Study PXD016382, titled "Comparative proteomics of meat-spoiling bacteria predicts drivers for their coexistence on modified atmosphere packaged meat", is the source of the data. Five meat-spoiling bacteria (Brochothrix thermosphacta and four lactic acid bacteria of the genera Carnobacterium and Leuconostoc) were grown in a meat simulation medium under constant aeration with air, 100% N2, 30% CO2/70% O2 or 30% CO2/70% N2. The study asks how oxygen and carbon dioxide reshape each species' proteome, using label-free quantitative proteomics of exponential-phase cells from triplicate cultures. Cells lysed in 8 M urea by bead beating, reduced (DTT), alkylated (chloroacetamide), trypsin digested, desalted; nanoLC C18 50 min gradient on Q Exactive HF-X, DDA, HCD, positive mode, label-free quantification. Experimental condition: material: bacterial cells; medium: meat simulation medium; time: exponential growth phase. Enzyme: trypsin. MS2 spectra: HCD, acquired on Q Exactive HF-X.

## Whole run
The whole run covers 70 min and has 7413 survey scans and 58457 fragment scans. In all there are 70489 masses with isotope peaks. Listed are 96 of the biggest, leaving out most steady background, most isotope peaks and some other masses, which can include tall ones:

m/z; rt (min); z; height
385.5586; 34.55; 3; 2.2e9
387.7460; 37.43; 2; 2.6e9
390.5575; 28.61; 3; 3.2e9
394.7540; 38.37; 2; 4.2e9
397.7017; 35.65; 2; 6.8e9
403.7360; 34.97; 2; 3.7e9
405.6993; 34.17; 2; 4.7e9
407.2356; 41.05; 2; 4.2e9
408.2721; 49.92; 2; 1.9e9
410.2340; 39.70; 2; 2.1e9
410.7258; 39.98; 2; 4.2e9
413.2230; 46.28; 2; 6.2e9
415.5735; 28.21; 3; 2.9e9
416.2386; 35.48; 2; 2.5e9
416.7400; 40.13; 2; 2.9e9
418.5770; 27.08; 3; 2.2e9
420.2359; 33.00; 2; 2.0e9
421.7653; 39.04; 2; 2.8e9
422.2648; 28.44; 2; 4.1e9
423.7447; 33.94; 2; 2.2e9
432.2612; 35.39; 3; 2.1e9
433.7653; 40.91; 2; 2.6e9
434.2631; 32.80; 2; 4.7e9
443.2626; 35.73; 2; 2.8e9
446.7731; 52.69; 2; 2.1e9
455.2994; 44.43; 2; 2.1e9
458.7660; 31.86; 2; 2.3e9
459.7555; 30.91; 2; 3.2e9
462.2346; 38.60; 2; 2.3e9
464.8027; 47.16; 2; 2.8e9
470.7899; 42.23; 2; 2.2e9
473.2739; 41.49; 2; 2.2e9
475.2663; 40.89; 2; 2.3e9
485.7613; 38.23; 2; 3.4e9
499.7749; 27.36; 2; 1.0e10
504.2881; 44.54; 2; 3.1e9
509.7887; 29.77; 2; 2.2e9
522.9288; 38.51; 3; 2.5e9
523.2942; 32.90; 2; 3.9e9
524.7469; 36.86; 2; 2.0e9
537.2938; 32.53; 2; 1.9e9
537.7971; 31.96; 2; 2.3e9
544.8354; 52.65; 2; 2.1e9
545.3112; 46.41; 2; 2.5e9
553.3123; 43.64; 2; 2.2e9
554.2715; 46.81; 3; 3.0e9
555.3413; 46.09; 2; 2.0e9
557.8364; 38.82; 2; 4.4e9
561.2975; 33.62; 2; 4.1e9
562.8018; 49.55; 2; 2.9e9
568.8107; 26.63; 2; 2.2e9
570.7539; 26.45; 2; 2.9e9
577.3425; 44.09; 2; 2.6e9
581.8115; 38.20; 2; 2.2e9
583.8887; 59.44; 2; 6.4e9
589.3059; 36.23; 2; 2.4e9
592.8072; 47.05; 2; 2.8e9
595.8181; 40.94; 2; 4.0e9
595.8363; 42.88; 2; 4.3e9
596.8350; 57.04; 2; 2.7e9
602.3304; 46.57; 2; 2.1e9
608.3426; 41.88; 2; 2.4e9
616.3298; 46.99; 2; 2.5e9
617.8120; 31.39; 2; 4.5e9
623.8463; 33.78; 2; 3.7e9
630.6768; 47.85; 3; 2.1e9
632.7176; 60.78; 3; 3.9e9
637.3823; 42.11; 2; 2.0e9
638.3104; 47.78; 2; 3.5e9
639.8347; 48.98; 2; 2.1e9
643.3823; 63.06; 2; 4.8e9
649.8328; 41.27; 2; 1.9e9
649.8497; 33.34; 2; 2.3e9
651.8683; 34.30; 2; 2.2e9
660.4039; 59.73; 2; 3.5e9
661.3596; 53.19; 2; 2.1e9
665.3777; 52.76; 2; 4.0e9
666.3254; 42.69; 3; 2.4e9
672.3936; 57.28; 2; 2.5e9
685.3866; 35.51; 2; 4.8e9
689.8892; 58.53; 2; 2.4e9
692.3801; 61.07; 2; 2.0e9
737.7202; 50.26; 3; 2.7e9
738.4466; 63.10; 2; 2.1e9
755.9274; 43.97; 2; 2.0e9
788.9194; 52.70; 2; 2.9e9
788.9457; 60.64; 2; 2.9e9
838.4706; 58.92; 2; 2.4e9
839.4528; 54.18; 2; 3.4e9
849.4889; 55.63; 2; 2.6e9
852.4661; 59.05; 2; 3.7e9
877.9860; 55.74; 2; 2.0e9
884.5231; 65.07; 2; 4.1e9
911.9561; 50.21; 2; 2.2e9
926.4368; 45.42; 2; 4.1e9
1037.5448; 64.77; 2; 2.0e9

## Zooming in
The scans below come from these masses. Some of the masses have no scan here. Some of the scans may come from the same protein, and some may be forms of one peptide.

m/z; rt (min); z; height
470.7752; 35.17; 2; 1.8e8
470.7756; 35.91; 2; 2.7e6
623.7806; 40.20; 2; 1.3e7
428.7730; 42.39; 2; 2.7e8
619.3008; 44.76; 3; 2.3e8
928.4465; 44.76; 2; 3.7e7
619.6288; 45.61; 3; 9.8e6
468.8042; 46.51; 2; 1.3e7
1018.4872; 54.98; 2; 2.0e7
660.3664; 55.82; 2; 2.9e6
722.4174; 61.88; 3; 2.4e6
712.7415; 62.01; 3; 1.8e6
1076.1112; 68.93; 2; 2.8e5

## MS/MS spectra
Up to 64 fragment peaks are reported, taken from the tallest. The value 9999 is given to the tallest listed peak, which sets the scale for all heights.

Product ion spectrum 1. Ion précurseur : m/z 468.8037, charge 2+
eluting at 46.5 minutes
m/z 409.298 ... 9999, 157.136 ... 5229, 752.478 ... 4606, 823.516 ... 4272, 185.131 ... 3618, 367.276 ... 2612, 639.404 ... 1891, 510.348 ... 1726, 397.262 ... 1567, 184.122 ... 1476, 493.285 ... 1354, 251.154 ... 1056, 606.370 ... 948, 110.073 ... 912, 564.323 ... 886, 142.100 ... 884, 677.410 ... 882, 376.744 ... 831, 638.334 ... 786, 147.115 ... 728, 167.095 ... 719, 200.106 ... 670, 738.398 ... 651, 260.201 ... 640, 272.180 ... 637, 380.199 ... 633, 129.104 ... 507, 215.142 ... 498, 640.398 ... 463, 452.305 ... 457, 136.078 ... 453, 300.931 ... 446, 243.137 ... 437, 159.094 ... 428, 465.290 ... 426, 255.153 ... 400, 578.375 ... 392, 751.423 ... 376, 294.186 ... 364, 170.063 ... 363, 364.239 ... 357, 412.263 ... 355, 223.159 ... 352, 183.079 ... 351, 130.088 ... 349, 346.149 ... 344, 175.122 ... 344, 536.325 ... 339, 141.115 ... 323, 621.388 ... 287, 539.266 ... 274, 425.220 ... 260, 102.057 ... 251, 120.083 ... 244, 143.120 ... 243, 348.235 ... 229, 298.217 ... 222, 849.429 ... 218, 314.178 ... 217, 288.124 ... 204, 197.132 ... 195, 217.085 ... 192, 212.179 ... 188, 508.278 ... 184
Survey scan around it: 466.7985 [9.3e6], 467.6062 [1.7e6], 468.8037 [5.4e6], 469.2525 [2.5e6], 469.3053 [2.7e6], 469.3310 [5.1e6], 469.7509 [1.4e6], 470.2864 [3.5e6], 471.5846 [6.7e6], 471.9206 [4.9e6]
Fragment assignments:
147.12,y1
260.20,y2
397.26,y3
510.35,y4
752.48,y6
376.74,y6^2+
823.52,y7
412.26,y7^2+
185.13,b2
298.22,b3
677.41,b6
129.10,y1-18
130.09,y1-17
621.39,y5-18
157.14,a2
215.14,int LE-28
223.16,int LH-28
243.14,int LE
251.15,int LH
314.18,int ALE
364.24,int LHL
380.20,int ELH
493.29,int LELH
102.06,imm. E
110.07,imm. H
Putative IDs:
1. IALELHLK	secure

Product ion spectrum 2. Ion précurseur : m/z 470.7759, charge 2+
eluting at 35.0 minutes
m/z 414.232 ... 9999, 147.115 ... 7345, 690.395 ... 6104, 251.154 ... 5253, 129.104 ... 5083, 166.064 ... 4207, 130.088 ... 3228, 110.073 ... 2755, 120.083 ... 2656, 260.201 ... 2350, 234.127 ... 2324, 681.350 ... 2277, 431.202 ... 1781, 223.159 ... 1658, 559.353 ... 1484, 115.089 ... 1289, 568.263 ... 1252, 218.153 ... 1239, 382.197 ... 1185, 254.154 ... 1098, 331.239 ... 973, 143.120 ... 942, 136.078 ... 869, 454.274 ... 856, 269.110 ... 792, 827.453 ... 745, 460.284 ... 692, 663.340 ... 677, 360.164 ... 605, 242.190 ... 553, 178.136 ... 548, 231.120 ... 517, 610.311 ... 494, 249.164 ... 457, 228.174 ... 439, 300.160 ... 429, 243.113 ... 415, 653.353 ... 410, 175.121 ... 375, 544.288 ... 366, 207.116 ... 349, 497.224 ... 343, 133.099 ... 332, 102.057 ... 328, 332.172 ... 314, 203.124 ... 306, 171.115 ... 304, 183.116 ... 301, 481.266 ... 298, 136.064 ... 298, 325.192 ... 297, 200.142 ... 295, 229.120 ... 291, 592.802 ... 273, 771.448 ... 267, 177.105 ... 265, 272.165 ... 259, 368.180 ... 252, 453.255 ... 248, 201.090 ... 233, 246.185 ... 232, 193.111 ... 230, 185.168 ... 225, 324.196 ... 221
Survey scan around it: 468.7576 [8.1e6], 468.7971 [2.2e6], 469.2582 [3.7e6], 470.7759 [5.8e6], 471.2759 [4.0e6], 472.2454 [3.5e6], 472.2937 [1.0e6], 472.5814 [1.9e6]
Fragment assignments:
147.12,y1
260.20,y2
331.24,y3
460.28,y4
559.35,y5
690.40,y6
827.45,y7
414.23,y7^2+
251.15,b2
382.20,b3
481.27,b4
610.31,b5
681.35,b6
129.10,y1-18
130.09,y1-17
242.19,y2-18
663.34,b6-18
332.17,b6-18^2+
223.16,a2
653.35,a6
201.09,int EA
203.12,int MV-28
229.12,int VE
231.12,int MV
269.11,int HM
300.16,int VEA
360.16,int MVE
368.18,int HMV
431.20,int MVEA
497.22,int HMVE
102.06,imm. E
110.07,imm. H
Putative IDs:
1. IHMVEAIK	secure

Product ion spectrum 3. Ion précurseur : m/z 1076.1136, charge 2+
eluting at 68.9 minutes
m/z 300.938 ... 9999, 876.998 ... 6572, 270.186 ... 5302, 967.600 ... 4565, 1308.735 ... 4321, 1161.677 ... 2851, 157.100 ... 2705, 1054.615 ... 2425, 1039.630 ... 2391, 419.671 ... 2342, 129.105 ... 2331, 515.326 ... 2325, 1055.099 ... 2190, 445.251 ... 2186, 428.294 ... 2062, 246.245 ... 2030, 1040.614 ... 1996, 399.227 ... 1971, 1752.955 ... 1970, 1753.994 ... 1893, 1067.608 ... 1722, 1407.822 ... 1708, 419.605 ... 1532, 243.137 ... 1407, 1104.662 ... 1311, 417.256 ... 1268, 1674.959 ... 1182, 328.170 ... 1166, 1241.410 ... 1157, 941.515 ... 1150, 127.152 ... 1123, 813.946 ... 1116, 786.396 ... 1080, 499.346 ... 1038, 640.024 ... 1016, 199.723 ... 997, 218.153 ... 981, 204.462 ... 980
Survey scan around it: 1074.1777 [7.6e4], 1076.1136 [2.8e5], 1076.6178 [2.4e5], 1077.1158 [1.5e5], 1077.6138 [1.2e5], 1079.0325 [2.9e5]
Fragment assignments:
218.15,y2
428.29,y4
515.33,y5
967.60,y9
1104.66,y10
1161.68,y11
1308.74,y12
1407.82,y13
1752.96,y16
877.00,y16^2+
941.52,y17^2+
157.10,b1
270.19,b2
399.23,b3
129.11,a1
1067.61,parent-17^2+
243.14,int IE
445.25,int PTFV
Putative IDs:
1. [+43.0058]-LIEPTFVFGHPLEISPLAK	favoured

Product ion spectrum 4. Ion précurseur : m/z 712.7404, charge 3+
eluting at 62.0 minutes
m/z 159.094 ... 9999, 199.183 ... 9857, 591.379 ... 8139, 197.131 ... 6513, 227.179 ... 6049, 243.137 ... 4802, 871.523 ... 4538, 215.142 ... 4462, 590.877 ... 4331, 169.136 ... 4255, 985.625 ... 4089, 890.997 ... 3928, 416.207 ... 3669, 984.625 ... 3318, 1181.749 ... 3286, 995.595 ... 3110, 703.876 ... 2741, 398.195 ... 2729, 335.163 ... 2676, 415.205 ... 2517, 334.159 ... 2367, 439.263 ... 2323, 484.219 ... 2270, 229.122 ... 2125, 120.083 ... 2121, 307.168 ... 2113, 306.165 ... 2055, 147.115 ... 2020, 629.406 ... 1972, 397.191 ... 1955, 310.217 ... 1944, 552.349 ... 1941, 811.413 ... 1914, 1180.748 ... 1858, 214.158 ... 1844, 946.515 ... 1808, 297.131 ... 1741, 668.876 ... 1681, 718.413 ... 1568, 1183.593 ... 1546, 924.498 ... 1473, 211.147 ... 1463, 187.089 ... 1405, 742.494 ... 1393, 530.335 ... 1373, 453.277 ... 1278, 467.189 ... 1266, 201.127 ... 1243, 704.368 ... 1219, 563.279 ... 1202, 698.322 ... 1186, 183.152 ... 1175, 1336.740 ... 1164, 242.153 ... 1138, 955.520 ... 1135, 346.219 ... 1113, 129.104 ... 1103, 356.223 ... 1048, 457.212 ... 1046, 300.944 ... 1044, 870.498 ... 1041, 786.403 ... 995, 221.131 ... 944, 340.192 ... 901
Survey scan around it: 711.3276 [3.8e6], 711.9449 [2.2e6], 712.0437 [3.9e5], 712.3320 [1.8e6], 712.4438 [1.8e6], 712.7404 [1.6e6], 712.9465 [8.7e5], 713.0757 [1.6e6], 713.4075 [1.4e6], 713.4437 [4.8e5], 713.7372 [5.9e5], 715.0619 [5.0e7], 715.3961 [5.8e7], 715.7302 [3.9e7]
Fragment assignments:
147.12,y1
995.60,y9
1336.74,y12
668.88,y12^2+
718.41,y13^2+
891.00,y16^2+
955.52,y17^2+
227.18,b2
356.22,b3
453.28,b4
129.10,y1-18
201.13,y2-17
946.52,y17-18^2+
199.18,a2
340.19,int IEP
439.26,int IS[+27.9949]PL
120.08,imm. F
Putative IDs:
1. LIEPTFVFGHPLEIS[+27.9949]PLAK	outside chance

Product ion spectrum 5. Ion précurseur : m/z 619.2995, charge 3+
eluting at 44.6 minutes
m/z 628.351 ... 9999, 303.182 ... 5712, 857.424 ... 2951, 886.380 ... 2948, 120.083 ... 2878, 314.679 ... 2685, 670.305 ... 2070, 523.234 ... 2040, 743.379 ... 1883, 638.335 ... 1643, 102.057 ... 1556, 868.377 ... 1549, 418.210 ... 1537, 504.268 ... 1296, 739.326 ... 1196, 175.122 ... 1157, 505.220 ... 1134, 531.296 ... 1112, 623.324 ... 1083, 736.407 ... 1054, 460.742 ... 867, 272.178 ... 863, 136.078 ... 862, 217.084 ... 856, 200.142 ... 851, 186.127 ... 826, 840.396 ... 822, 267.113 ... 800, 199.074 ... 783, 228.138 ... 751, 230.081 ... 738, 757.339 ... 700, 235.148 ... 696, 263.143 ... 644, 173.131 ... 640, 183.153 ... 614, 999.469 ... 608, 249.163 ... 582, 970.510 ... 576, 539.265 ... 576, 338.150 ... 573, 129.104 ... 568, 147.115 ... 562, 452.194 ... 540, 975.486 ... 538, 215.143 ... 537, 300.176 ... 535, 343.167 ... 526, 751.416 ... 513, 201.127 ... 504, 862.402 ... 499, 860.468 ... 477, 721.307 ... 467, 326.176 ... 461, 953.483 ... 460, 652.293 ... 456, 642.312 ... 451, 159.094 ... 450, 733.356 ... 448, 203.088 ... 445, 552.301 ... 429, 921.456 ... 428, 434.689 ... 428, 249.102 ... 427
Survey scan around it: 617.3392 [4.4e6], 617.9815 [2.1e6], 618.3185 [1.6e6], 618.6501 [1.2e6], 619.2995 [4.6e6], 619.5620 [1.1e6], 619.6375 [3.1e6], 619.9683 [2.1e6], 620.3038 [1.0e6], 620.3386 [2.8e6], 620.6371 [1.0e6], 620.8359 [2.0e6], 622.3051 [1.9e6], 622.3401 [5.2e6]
Fragment assignments:
175.12,y1
303.18,y2
418.21,y3
531.30,y4
628.35,y5
314.68,y5^2+
743.38,y6
857.42,y7
970.51,y8
267.11,b2
338.15,b3
452.19,b4
523.23,b5
670.31,b6
757.34,b7
886.38,b8
999.47,b9
840.40,y7-17
953.48,y8-17
249.10,b2-18
505.22,b5-18
652.29,b6-18
739.33,b7-18
868.38,b8-18
434.69,b8-18^2+
102.06,a1
642.31,a6
199.07,int SE-18
200.14,int LN-28
217.08,int SE
228.14,int LN
230.08,int ND
326.18,int DPI
343.17,int LND
120.08,imm. F
Putative IDs:
1. EHANAFSELNDPIDQR	secure

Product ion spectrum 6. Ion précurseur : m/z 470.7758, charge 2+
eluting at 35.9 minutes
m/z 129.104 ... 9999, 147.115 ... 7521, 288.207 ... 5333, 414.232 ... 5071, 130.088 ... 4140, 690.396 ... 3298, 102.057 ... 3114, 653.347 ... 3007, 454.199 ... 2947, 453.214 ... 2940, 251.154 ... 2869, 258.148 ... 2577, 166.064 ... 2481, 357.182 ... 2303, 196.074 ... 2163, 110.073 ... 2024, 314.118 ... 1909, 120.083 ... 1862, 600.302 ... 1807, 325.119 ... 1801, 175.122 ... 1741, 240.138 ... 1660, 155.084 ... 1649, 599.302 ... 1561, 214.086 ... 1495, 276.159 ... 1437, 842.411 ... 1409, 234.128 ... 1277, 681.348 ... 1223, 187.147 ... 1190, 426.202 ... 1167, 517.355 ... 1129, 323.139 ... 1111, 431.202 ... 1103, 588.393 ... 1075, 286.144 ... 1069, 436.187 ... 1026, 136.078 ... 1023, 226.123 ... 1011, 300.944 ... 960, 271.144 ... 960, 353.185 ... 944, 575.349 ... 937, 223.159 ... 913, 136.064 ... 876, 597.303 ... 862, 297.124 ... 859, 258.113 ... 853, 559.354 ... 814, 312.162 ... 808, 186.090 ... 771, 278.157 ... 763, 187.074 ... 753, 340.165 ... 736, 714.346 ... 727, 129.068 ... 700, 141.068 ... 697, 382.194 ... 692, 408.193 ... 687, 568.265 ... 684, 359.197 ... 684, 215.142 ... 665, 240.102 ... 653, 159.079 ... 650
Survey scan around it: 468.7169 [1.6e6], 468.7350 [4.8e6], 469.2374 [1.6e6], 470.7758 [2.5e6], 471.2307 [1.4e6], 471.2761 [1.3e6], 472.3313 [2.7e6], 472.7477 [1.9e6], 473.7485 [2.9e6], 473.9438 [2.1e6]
Same precursor as scan 2. The peaks in common include scan 2's b2, b3, b6, y1, y5, y6 and y7^2+.
Fragment assignments:
147.12,y1
559.35,y5
690.40,y6
414.23,y7^2+
251.15,b2
382.19,b3
681.35,b6
129.10,y1-18
130.09,y1-17
223.16,a2
431.20,int MVEA
102.06,imm. E
110.07,imm. H
Putative IDs:
1. IHMVEAIK	secure

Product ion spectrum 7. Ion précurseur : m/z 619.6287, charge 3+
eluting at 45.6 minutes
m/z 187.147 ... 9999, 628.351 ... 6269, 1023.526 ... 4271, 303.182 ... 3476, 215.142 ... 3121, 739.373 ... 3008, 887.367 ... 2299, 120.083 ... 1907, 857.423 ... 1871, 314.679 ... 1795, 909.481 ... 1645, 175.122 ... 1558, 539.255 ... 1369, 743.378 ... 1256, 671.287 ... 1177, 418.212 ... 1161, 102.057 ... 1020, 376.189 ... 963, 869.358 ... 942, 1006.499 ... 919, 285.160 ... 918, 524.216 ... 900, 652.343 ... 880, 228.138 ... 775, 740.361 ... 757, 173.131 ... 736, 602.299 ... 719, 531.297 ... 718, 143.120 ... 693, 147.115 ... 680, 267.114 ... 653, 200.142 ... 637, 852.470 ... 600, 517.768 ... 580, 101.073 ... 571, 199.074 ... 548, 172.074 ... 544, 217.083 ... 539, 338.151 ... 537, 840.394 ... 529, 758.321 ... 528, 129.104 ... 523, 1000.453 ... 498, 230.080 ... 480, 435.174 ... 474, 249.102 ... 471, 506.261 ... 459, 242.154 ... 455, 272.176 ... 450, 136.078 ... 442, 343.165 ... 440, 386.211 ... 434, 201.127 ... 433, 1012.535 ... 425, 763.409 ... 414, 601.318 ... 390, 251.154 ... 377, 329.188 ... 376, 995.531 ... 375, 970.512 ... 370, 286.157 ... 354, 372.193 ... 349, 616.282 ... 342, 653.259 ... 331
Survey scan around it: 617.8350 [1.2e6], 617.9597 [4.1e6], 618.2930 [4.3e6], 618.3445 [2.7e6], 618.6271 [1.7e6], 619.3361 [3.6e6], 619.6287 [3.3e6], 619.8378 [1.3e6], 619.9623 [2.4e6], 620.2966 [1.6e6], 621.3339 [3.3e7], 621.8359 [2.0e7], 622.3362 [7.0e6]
Against scan 5, the neutral mass is about 0.99 Da heavier. The peaks in common include scan 5's y2, y3, y4, y5, y5^2+, y6, y7 and y8. Moved by the same mass: that scan's b5 to 524.22, b6 to 671.29, b7 to 758.32, b8 to 887.37, b9 to 1000.45.
Fragment assignments:
175.12,y1
303.18,y2
418.21,y3
531.30,y4
628.35,y5
314.68,y5^2+
743.38,y6
372.19,y6^2+
857.42,y7
970.51,y8
267.11,b2
338.15,b3
524.22,b5
671.29,b6
758.32,b7
887.37,b8
1000.45,b9
286.16,y2-17
840.39,y7-17
249.10,b2-18
869.36,b8-18
102.06,a1
199.07,int SE-18
200.14,int LN-28
217.08,int SE
228.14,int LN
230.08,int ND
343.17,int LND
101.07,imm. Q
120.08,imm. F
Putative IDs:
1. EHAN[+0.9840]AFSELNDPIDQR	secure

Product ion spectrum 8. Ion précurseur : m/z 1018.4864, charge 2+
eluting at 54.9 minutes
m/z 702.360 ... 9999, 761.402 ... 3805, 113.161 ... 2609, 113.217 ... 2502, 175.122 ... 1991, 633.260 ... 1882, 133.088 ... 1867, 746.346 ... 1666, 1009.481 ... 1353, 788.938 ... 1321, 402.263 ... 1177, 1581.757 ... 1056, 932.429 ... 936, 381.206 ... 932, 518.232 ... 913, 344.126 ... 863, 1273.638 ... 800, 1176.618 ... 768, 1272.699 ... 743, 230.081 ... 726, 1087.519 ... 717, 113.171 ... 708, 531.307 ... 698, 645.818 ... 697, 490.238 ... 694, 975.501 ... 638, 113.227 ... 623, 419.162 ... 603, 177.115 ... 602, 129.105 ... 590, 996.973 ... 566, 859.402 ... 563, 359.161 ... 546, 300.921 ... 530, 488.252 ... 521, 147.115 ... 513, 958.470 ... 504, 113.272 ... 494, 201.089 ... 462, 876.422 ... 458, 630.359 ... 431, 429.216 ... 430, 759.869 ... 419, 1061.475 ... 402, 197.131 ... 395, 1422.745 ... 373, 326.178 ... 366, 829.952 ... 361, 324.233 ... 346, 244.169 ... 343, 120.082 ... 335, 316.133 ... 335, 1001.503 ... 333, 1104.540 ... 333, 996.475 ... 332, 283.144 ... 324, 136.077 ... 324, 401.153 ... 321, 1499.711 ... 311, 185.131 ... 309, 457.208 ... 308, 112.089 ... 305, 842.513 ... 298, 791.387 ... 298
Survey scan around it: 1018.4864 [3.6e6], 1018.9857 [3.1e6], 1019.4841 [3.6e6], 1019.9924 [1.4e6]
Fragment assignments:
175.12,y1
402.26,y3
531.31,y4
761.40,y6
876.42,y7
975.50,y8
488.25,y8^2+
1104.54,y9
645.82,y10^2+
702.36,y11^2+
759.87,y12^2+
419.16,b4
518.23,b5
633.26,b6
746.35,b7
932.43,b8
1061.48,b9
859.40,y7-17
958.47,y8-17
1087.52,y9-17
344.13,b3-18
401.15,b4-18
490.24,a5
1009.48,parent-18^2+
201.09,int EA
316.13,int WE
359.16,int SGVD
429.22,int LWE
112.09,imm. R-17
136.08,imm. Y
Putative IDs:
1. [-17.0265]-QYSGVDLWEVDTEEARR	secure

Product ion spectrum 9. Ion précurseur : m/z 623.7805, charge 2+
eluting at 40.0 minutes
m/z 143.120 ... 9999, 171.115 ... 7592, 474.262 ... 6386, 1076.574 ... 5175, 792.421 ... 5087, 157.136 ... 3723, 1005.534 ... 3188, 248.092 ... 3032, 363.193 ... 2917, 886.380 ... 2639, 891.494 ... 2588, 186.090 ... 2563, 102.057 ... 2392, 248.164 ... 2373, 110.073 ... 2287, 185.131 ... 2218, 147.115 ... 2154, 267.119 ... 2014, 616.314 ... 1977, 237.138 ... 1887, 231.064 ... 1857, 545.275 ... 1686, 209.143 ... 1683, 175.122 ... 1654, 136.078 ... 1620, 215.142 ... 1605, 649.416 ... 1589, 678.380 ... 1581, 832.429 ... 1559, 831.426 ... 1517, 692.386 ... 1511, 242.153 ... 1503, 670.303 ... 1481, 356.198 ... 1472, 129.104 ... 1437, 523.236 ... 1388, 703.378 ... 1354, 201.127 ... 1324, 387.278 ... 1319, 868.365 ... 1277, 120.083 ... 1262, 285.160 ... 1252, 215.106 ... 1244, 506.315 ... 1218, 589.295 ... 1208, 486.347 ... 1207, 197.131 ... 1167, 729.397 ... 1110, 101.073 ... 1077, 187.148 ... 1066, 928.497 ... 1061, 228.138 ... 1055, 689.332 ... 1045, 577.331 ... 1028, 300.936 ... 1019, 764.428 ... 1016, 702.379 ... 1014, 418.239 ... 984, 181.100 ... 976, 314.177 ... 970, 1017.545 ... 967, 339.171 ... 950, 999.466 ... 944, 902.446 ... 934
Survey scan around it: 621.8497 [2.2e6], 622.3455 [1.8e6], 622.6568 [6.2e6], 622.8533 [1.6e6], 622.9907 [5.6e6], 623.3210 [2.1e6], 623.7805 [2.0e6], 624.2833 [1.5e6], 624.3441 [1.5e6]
Relative to scan 5, the neutral mass is about 609.33 Da lighter. Shared peaks include scan 5's b5, b6, b8 and b9. Shifted by that mass: that scan's y7 to 248.09 (y2 here).
Fragment assignments:
248.09,y2
523.24,b5
670.30,b6
886.38,b8
999.47,b9
231.06,y2-17
868.37,b8-18
102.06,a1
110.07,imm. H
120.08,imm. F
Putative IDs:
1. EHANAFSELND	favoured

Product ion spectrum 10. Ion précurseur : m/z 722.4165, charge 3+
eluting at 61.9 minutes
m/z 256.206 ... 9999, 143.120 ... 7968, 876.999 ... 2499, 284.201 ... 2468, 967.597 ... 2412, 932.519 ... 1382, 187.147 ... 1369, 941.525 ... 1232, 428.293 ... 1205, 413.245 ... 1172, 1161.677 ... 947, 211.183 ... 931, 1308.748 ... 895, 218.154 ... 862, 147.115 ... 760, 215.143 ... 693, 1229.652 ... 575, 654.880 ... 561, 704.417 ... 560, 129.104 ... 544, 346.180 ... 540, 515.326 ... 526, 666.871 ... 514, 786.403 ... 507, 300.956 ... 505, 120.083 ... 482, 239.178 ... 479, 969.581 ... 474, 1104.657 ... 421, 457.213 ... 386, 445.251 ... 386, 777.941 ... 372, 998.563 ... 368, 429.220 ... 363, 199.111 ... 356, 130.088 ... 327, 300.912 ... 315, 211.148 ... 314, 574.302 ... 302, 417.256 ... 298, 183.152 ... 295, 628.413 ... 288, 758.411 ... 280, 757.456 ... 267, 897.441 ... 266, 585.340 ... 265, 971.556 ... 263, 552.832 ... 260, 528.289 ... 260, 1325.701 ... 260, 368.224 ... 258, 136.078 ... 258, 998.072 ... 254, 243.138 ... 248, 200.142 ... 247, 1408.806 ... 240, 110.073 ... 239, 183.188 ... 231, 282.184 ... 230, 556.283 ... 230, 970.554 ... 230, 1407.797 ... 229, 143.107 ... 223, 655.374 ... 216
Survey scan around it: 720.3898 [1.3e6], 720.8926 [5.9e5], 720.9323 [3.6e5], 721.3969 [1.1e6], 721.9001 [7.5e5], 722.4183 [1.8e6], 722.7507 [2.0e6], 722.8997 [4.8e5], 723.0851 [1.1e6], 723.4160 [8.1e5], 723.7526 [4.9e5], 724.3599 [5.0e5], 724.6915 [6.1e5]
Fragment assignments:
147.12,y1
218.15,y2
428.29,y4
515.33,y5
628.41,y6
757.46,y7
967.60,y9
1104.66,y10
552.83,y10^2+
1161.68,y11
1308.75,y12
654.88,y12^2+
704.42,y13^2+
777.94,y14^2+
877.00,y16^2+
941.53,y17^2+
998.07,y18^2+
284.20,b2
413.25,b3
129.10,y1-18
130.09,y1-17
200.14,y2-18
932.52,y17-18^2+
143.12,a1
256.21,a2
183.15,int PL-28
199.11,int PT
211.15,int PL
215.14,int IE-28
243.14,int IE
282.18,int PLA
346.18,int PTF
445.25,int PTFV
110.07,imm. H
120.08,imm. F
Putative IDs:
1. [+57.0215]-LIEPTFVFGHPLEISPLAK	favoured

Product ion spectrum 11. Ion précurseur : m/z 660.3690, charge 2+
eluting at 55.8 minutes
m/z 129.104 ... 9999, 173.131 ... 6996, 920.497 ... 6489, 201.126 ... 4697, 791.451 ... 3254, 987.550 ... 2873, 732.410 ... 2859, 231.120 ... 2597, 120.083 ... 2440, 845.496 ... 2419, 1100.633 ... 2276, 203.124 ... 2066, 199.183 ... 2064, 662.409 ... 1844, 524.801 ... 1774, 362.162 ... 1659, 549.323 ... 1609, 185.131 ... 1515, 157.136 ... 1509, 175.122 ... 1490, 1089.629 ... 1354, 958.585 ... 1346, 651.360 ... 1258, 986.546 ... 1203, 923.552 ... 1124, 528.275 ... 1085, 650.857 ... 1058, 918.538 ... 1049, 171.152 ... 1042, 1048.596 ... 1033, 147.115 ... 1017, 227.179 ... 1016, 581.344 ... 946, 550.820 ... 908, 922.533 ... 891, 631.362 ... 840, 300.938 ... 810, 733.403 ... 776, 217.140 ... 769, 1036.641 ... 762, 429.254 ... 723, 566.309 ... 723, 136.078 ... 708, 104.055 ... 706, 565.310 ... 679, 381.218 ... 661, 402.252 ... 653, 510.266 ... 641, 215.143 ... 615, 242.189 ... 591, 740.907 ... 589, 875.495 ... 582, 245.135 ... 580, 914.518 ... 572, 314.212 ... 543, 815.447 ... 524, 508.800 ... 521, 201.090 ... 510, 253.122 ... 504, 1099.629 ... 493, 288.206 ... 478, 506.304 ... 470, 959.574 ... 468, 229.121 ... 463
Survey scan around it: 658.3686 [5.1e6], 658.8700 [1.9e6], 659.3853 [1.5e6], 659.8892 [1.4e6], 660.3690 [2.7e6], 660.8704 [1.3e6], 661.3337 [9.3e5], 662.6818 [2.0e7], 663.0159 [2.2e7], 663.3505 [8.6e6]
Fragment assignments:
175.12,y1
288.21,y2
631.36,y6
732.41,y7
845.50,y8
958.59,y9
1089.63,y10
231.12,b2
362.16,b3
429.25,y4-17
203.12,a2
651.36,parent-18^2+
104.06,imm. M
Putative IDs:
1. MVMLLTNAASIR	probable

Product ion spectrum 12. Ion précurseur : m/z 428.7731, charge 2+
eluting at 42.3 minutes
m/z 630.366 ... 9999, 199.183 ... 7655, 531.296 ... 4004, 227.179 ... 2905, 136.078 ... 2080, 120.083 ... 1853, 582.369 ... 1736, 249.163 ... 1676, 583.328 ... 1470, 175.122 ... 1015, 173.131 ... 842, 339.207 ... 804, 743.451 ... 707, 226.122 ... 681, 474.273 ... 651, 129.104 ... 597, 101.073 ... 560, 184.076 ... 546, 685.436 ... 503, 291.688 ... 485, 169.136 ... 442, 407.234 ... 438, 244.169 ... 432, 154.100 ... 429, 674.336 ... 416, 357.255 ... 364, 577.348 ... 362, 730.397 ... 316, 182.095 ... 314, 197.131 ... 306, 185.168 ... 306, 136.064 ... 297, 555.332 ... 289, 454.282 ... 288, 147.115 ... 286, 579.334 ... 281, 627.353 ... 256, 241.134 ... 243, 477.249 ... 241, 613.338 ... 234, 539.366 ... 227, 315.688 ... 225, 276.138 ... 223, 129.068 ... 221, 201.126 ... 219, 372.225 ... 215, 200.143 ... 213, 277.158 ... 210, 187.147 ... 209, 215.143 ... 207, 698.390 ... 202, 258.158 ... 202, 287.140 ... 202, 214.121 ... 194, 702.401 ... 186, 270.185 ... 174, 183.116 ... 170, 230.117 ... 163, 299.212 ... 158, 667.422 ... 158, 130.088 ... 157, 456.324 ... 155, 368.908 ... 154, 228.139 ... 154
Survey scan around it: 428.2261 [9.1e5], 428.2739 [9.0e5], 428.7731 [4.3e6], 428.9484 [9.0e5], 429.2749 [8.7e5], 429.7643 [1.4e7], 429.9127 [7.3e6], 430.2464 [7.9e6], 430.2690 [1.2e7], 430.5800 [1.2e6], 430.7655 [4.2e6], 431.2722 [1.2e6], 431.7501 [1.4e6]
Fragment assignments:
175.12,y1
474.27,y4
531.30,y5
630.37,y6
315.69,y6^2+
743.45,y7
372.23,y7^2+
227.18,b2
287.14,y2-17
613.34,y6-17
199.18,a2
214.12,int VGG
228.14,int GGL
270.19,int IVG
Putative IDs:
1. LIVGGLER	secure

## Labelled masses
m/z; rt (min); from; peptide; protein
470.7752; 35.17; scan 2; IHMVEAIK; lysS
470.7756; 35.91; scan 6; IHMVEAIK; lysS
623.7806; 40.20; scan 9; EHANAFSELND (uncertain); lysS, if the peptide is right
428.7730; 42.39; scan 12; LIVGGLER; lysS
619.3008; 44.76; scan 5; EHANAFSELNDPIDQR; lysS
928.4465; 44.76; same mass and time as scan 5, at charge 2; EHANAFSELNDPIDQR; lysS
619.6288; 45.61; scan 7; EHAN[+0.9840]AFSELNDPIDQR; lysS
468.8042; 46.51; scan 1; IALELHLK; lysS
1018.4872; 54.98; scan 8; [-17.0265]-QYSGVDLWEVDTEEARR; lysS
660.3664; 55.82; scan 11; MVMLLTNAASIR; lysS
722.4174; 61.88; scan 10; [+57.0215]-LIEPTFVFGHPLEISPLAK (uncertain); lysS, if the peptide is right
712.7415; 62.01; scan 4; LIEPTFVFGHPLEIS[+27.9949]PLAK (only a guess); lysS, if the peptide is right
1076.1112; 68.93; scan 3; [+43.0058]-LIEPTFVFGHPLEISPLAK (uncertain); lysS, if the peptide is right

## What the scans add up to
- Scans 1, 2, 5, 6, 7, 8, 11 and 12: 6 peptides of Lysine--tRNA ligase (lysS, A0A291BXU3). These scans cover residues 240-247, 249-256, 329-353, 422-437 and 482-493 of its 506 residues. Scans 3, 4, 9 and 10 may belong here too.